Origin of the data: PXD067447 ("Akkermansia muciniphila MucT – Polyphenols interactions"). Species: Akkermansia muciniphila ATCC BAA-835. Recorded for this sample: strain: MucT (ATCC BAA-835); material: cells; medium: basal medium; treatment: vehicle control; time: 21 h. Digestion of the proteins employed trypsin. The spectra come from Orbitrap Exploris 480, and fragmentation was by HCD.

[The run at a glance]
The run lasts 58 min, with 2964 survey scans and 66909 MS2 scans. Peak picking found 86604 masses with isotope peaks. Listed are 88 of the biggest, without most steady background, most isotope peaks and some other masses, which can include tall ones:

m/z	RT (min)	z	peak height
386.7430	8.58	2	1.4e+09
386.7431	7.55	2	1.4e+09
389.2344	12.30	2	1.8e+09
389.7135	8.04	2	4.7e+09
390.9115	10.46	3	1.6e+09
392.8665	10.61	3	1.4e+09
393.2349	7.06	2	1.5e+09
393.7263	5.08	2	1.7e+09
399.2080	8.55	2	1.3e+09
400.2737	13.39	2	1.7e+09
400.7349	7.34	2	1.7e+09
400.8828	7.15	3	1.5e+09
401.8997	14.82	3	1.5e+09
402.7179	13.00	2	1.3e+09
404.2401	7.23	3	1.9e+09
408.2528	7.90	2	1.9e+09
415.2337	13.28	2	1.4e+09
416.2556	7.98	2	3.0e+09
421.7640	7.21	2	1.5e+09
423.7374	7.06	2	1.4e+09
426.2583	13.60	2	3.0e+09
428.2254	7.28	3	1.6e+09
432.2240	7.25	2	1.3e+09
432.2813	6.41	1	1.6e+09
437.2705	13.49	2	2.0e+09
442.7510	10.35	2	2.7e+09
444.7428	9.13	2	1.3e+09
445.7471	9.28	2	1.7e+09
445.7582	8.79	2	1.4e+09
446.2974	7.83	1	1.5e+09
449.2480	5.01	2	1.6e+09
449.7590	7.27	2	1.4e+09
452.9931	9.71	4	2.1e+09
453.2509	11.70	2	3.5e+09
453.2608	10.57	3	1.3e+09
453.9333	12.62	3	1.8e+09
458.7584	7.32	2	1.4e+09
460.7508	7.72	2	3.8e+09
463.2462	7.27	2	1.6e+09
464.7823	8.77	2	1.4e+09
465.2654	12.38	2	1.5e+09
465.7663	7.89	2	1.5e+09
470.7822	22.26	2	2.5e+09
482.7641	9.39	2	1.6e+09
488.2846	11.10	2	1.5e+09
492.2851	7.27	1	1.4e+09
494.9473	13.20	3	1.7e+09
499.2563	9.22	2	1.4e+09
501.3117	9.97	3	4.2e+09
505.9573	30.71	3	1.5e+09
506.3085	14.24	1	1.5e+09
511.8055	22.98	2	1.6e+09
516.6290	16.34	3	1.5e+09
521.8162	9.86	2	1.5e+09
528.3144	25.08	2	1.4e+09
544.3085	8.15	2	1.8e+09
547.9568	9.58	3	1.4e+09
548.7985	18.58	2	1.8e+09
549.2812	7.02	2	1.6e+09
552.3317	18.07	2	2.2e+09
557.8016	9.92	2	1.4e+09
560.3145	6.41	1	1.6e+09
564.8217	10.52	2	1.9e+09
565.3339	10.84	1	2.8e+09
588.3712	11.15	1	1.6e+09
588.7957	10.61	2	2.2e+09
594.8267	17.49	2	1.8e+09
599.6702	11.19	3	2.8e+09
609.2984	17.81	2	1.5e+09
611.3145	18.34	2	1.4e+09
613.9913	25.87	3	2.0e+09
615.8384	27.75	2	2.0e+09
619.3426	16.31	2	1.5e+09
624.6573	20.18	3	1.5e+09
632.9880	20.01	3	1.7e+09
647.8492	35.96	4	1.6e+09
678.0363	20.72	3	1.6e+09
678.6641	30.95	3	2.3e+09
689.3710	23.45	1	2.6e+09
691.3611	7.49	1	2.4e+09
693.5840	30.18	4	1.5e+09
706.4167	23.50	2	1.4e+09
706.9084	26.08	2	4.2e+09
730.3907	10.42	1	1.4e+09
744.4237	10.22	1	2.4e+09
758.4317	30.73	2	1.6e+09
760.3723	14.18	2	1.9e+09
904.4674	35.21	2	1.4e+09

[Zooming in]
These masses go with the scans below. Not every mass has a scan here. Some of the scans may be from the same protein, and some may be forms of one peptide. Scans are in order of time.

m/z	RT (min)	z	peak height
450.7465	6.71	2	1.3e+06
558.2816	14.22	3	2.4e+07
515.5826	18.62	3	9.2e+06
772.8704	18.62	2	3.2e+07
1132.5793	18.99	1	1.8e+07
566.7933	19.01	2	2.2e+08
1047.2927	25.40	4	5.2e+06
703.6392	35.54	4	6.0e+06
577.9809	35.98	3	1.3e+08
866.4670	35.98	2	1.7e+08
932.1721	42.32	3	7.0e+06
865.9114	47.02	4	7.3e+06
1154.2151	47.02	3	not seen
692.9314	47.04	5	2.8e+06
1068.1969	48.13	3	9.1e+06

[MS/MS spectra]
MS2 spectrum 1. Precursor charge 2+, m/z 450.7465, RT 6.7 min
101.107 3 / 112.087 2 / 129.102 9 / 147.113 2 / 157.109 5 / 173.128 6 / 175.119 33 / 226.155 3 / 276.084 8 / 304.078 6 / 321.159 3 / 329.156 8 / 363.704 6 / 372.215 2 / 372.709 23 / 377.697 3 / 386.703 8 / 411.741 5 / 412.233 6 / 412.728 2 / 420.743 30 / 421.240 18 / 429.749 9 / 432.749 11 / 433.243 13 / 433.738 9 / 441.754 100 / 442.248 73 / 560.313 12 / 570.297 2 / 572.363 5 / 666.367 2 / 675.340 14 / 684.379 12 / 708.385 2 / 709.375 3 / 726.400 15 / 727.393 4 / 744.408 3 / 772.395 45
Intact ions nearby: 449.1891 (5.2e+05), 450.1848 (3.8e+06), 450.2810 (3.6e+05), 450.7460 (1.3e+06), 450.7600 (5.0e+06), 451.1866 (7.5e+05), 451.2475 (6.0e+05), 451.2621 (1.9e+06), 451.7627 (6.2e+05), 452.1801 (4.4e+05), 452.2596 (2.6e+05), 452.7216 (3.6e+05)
Peaks accounted for: y1 +R = 175.119, y5 = 560.313, y6 +D = 675.340, y7 +P = 772.395, y7++ = 386.703, b2 +KP = 226.155, y1-H2O = 157.109, y7-H2O++ = 377.697, a1 = 101.107, immonium R-NH3 = 112.087
Top hit: KPDTVANR - 0.90
Likely also present: RGDGALRR/2 at m/z 450.76, with b3 = 329.156, b6 = 570.297, y5 = 572.363, b7 = 726.400, y7 = 744.408

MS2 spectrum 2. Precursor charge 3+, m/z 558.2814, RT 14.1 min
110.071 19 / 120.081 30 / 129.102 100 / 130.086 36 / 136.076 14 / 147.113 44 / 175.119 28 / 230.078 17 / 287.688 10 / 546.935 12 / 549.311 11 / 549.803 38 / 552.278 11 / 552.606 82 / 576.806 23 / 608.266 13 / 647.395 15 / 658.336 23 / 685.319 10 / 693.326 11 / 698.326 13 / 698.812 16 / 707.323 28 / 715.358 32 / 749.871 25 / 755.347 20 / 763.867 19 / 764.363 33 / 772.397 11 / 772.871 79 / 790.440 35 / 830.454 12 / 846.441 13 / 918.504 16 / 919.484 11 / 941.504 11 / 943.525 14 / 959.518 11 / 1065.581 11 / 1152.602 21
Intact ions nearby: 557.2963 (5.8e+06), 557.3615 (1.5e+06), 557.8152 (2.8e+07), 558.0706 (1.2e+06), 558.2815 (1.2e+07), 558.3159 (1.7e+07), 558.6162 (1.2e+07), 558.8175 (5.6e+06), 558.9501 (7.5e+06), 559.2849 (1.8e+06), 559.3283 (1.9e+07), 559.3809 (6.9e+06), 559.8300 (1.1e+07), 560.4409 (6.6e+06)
Peaks accounted for: y1 +K = 147.113, y5++ = 287.688, y7 +TD = 790.440, y8 +Q = 918.504, y9 +F = 1065.581, y10 +S = 1152.602, y10++ = 576.806, y11++ +Y = 658.336, y12++ +N = 715.358, y13++ +D = 772.871, b5 = 608.266, b12++ = 707.323, b13++ +L = 763.867, y1-H2O = 129.102, y1-NH3 = 130.086, y13-NH3++ = 764.363, b12-H2O++ = 698.326, b12-NH3++ = 698.812, parent-H2O+++ = 552.278, parent-NH3+++ = 552.606, int. DN = 230.078, immonium F = 120.081, immonium Y = 136.076
Top hit: KDNYSFQTDRGTLK - 0.99

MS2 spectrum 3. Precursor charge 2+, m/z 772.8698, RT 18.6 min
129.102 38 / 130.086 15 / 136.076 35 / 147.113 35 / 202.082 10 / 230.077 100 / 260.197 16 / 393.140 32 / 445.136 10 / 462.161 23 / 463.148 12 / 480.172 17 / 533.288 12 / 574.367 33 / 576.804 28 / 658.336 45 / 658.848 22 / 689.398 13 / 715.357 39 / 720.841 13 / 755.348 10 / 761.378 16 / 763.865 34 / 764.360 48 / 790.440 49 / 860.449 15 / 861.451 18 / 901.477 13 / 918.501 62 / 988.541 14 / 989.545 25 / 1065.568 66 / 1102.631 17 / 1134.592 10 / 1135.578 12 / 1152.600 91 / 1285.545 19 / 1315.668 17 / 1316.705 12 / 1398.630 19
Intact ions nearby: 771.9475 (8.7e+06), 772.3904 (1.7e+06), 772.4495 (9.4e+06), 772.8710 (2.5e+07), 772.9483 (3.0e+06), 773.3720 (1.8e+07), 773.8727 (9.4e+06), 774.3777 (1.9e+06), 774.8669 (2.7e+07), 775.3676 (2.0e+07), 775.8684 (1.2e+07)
Compared with scan 2, this peptide measures about 128.10 Da lighter. Shared peaks include that scan's y1, y7, y8, y9, y10, y10++, y11++ and y12++. Shifted by that mass: that scan's b5 to 480.172 (b4 here).
Peaks accounted for: y1 +K = 147.113, y2 +L = 260.197, y5 +RGT = 574.367, y6 +D = 689.398, y7 +T = 790.440, y8 +Q = 918.501, y9 +F = 1065.568, y9++ = 533.288, y10 +S = 1152.600, y10++ = 576.804, y11 +Y = 1315.668, y11++ = 658.336, y12++ +N = 715.357, b2 +DN = 230.077, b3 +Y = 393.140, b4 +S = 480.172, b11 = 1285.545, b12 +L = 1398.630, y1-H2O = 129.102, y1-NH3 = 130.086, y8-NH3 = 901.477, y10-H2O = 1134.592, y10-NH3 = 1135.578, b4-H2O = 462.161, b4-NH3 = 463.148, a2 = 202.082, parent-H2O++ = 763.865, parent-NH3++ = 764.360, immonium Y = 136.076
Top hit: DNYSFQTDRGTLK - 0.99

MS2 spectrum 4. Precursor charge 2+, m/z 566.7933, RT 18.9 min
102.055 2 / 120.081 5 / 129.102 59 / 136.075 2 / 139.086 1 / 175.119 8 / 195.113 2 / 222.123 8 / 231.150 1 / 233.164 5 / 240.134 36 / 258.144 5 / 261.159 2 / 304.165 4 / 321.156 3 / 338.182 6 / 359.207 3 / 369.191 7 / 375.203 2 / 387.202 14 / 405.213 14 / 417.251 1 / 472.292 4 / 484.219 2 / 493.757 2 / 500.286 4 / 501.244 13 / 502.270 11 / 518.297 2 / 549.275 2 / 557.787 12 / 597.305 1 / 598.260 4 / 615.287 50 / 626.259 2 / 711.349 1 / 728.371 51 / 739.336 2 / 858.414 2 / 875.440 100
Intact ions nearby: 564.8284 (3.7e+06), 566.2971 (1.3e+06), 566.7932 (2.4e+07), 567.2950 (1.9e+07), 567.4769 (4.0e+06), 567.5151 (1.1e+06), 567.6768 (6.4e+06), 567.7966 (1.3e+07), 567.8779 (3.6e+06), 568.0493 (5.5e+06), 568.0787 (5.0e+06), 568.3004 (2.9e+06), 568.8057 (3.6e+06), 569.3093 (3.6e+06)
Peaks accounted for: y1 +R = 175.119, y2 +Y = 338.182, y3 +Y = 501.244, y4 +N = 615.287, y5 +I = 728.371, y6 +F = 875.440, y7++ +K = 502.270, b2 +EK = 258.144, b3 +F = 405.213, b4 +I = 518.297, y2-NH3 = 321.156, y3-NH3 = 484.219, y4-NH3 = 598.260, y5-NH3 = 711.349, y6-NH3 = 858.414, y7-NH3++ = 493.757, b2-H2O = 240.134, b3-H2O = 387.202, b4-H2O = 500.286, a1 = 102.055, parent-H2O++ = 557.787, int. FI-CO = 233.164, int. FI = 261.159, int. FIN = 375.203, immonium F = 120.081, immonium Y = 136.075
Top hit: EKFINYYR - 0.99

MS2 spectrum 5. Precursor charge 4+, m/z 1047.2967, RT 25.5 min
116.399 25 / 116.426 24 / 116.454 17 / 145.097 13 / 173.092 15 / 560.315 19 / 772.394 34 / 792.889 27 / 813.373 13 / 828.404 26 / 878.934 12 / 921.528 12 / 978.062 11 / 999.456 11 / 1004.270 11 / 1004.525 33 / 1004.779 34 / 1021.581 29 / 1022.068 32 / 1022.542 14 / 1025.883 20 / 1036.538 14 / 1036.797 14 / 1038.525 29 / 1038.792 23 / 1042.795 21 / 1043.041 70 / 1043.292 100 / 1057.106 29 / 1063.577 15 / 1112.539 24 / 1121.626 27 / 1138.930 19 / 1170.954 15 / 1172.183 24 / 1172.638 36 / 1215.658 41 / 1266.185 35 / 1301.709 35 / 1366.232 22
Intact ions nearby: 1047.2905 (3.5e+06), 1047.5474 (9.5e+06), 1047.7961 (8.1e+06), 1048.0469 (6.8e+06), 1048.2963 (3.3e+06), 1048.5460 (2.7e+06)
Peaks accounted for: y5 = 560.315, y7 +PD = 772.394, y16++ = 921.528, y17++ +I = 978.062, y18++ +S = 1021.581, y19++ +A = 1057.106, y20++ +E = 1121.626, y22++ +ST = 1215.658, y23++ +T = 1266.185, y24++ +A = 1301.709, y25++ +E = 1366.232, y31+++ = 1170.954, y36++++ = 1004.270, b2 +TA = 173.092, b8 = 813.373, b9 +W = 999.456, b10 +I = 1112.539, b14++ = 792.889, b15++ +A = 828.404, b16++ +T = 878.934, b31+++ = 1138.930, a2 = 145.097, parent-H2O++++ = 1042.795, parent-NH3++++ = 1043.041, y36++++ M+1 = 1004.525, y36++++ M+2 = 1004.779, parent-NH3++++ M+1 = 1043.292
Top hit: TATETTAHWITNKEATSTEASINIARPYVKKPDTVANR - 0.90

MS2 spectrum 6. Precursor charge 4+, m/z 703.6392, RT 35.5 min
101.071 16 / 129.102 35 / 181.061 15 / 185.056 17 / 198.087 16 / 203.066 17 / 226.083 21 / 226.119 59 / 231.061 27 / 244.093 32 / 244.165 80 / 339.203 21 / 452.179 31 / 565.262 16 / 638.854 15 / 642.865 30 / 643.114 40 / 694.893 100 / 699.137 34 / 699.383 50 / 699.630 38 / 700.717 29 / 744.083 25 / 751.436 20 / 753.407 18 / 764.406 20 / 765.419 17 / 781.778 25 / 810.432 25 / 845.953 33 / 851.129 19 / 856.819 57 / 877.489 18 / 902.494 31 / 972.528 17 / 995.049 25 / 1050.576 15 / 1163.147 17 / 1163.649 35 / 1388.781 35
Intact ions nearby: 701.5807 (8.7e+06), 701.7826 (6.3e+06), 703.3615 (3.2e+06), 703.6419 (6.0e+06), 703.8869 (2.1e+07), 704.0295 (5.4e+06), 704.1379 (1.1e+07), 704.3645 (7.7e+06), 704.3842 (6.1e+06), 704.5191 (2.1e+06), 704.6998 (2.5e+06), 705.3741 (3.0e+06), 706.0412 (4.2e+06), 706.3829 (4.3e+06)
Peaks accounted for: y2 +PK = 244.165, y13++ = 753.407, y14++ +N = 810.432, y15++ +A = 845.953, y16++ +L = 902.494, y18++ +GK = 995.049, y20+++ +IK = 744.083, y21+++ +L = 781.778, b2 +QD = 244.093, y1-H2O = 129.102, y19-NH3++ = 1050.576, b2-H2O = 226.083, b4-NH3 = 452.179, b5-NH3 = 565.262, a1 = 101.071, parent-H2O++++ = 699.137, parent-NH3++++ = 699.383, int. PQ = 226.119, int. PQL = 339.203, parent-NH3++++ M+1 = 699.630
Top hit: QDPQLIKGKLANGLTYFIRPNAEPK - 0.50; or QDPQLIQGKLANGLTYFIRPNAEPK - 0.35

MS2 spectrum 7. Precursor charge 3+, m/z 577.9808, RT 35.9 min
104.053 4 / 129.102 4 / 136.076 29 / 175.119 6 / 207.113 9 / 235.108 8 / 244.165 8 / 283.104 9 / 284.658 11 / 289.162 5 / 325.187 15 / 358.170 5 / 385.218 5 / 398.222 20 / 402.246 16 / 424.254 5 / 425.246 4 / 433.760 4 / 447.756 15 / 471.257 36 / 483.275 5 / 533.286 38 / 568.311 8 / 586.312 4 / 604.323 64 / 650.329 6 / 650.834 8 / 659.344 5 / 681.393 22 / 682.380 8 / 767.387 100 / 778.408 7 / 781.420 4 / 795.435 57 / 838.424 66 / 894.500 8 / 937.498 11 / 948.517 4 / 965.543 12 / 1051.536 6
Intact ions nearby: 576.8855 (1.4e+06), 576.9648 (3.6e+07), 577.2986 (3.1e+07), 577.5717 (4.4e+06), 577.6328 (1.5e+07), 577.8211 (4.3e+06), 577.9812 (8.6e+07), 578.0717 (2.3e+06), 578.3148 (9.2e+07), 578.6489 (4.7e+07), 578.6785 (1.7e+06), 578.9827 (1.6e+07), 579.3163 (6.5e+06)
Peaks accounted for: y1 +R = 175.119, y2 +N = 289.162, y3 +L = 402.246, y4 +M = 533.286, y5 +A = 604.323, y6 +Y = 767.387, y7 +A = 838.424, y8 +V = 937.498, y9 +N = 1051.536, b3 +NKD = 358.170, b4 +I = 471.257, b5 +P = 568.311, b5++ = 284.658, b6 +L = 681.393, b7 +N = 795.435, b7++ = 398.222, b8 +V = 894.500, b8++ = 447.756, b9 +A = 965.543, b9++ = 483.275, y3-NH3 = 385.218, b7-NH3 = 778.408, b9-NH3 = 948.517, int. AY-CO = 207.113, int. AY = 235.108, int. PLN = 325.187, int. PLNV = 424.254, immonium M = 104.053, immonium Y = 136.076
Top hit: NKDIPLNVAYAMLNR - 0.99

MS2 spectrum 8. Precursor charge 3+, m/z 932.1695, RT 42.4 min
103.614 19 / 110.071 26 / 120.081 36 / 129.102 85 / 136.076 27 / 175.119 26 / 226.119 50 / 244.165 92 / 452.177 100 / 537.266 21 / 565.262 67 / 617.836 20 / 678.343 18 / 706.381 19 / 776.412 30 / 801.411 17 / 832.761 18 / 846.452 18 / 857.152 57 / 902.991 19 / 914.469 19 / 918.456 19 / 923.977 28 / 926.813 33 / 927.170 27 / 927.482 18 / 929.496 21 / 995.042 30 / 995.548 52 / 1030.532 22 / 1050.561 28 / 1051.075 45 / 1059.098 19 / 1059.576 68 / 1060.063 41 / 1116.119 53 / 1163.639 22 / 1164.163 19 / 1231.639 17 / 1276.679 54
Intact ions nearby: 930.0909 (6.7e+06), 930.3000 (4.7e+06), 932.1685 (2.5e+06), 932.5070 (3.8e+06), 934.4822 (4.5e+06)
Peaks accounted for: y2 +PK = 244.165, y10++ = 617.836, y18++ = 995.042, y19++ +Q = 1059.098, b4 = 452.177, b5 +L = 565.262, b6 +I = 678.343, y1-H2O = 129.102, y14-H2O++ = 801.411, y19-NH3++ = 1050.561, y21-NH3++ = 1163.639, b17-NH3++ = 927.482, a5 = 537.266, immonium F = 120.081, immonium Y = 136.076, y18++ M+1 = 995.548
Top hit: (-17.03)-QDPQLIQGKLANGLTYFIRPNAEPK - 0.90

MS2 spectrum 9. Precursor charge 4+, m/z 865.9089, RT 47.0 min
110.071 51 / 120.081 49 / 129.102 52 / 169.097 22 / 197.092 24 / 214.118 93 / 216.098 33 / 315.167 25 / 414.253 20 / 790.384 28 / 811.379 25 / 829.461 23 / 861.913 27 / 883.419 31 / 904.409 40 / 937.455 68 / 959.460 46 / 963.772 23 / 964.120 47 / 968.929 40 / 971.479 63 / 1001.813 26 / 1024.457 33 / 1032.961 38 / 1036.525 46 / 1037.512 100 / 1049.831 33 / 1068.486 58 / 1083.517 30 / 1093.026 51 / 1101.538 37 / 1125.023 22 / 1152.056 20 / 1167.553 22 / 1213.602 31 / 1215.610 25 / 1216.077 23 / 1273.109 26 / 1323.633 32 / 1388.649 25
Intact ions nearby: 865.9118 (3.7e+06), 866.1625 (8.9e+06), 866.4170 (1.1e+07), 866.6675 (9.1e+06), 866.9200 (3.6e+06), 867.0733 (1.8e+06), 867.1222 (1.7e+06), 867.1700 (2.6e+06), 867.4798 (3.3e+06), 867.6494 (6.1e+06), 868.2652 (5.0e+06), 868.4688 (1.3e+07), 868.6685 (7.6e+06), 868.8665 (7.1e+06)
Peaks accounted for: y7 = 790.384, y8 +F = 937.455, y9 +V = 1036.525, y10 +M = 1167.553, y16++ = 959.460, y18++ +GV = 1037.512, y19++ +Q = 1101.538, y21++ +DI = 1215.610, y22++ +D = 1273.109, y23++ +T = 1323.633, y25+++ +NE = 963.772, b2 +VN = 214.118, b3 +T = 315.167, y1-H2O = 129.102, y19-NH3++ = 1093.026, b2-NH3 = 197.092, int. NT = 216.098, immonium H = 110.071, immonium F = 120.081
Top hit: VNTGSLNETDDIQGVSHFLEHMVFNGSTHFK - 0.90

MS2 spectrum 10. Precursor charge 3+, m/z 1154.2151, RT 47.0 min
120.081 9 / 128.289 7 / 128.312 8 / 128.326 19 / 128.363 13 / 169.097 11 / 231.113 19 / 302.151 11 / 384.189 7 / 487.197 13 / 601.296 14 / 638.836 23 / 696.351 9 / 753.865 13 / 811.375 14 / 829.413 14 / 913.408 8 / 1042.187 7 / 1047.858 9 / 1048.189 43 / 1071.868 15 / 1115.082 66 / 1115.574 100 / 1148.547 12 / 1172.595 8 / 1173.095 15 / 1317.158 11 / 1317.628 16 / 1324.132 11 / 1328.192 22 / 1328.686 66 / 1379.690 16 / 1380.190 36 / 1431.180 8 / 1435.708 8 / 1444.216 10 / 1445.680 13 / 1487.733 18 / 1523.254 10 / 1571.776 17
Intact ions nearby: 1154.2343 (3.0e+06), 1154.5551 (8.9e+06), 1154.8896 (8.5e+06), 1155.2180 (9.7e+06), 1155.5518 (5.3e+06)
Peaks accounted for: parent-NH3+++ = 1148.547, immonium F = 120.081
Top hit: VNTGSLNETDDIQGVSHFLEHMVFNGSTHFK - 0.60; or none of these - 0.40

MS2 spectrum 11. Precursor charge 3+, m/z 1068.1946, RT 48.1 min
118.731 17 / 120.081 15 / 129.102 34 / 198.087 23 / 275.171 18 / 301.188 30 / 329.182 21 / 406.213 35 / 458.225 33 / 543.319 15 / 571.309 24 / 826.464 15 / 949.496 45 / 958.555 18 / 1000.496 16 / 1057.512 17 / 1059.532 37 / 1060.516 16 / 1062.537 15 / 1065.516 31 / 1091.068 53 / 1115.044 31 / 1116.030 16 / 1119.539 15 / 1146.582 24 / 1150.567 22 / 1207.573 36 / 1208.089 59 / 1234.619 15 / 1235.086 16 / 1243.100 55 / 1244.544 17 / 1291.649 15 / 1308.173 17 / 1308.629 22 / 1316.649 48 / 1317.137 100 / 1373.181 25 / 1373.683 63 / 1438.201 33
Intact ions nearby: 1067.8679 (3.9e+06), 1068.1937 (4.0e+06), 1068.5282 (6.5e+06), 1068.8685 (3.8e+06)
Peaks accounted for: y3 +AGK = 275.171, y4 +M = 406.213, y24++ = 1207.573, y25++ +A = 1243.100, y26++ +F = 1316.649, y27++ +L = 1373.181, b4 = 329.182, b5 +E = 458.225, b6 +L = 571.309, y1-H2O = 129.102, y10-H2O = 1000.496, b3-H2O = 198.087, a4 = 301.188, immonium F = 120.081, y27++ M+1 = 1373.683
Top hit: ASGLELFAGAVM(+15.99)NGGGLK(+42.01)DHSNDELAAIMAGK - 0.55; or none of these - 0.45

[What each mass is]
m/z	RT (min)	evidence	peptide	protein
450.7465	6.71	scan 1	KPDTVANR	Peptidase M16 domain protein (B2UPD6)
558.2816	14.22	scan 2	KDNYSFQTDRGTLK	Peptidase M16 domain protein (B2UPD6)
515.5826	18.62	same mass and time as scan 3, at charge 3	DNYSFQTDRGTLK	Peptidase M16 domain protein (B2UPD6)
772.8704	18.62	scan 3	DNYSFQTDRGTLK	Peptidase M16 domain protein (B2UPD6)
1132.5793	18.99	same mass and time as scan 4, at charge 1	EKFINYYR	Peptidase M16 domain protein (B2UPD6)
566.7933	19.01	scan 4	EKFINYYR	Peptidase M16 domain protein (B2UPD6)
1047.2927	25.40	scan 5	TATETTAHWITNKEATSTEASINIARPYVKKPDTVANR	Peptidase M16 domain protein (B2UPD6)
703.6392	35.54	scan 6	QDPQLIKGKLANGLTYFIRPNAEPK (uncertain)	-
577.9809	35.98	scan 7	NKDIPLNVAYAMLNR	Peptidase M16 domain protein (B2UPD6)
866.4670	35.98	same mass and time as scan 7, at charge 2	NKDIPLNVAYAMLNR	Peptidase M16 domain protein (B2UPD6)
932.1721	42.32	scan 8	(-17.03)-QDPQLIQGKLANGLTYFIRPNAEPK	Peptidase M16 domain protein (B2UPD6)
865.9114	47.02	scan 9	VNTGSLNETDDIQGVSHFLEHMVFNGSTHFK	Peptidase M16 domain protein (B2UPD6)
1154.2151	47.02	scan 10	VNTGSLNETDDIQGVSHFLEHMVFNGSTHFK (uncertain)	Peptidase M16 domain protein (B2UPD6), if the peptide is right
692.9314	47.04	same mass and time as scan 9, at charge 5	VNTGSLNETDDIQGVSHFLEHMVFNGSTHFK	Peptidase M16 domain protein (B2UPD6)
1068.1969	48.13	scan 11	ASGLELFAGAVM(+15.99)NGGGLK(+42.01)DHSNDELAAIMAGK (uncertain)	a variant or close relative of Peptidase M16 domain protein (B2UPD6), if the peptide is right

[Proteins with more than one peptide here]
- Scans 1, 2, 3, 4, 5, 7, 8 and 9: 8 peptides of Peptidase M16 domain protein (Amuc_0576, B2UPD6). These scans cover residues 10-34, 43-73, 189-196 and 230-296 of its 1442 residues. Scans 10 and 11 may belong here too.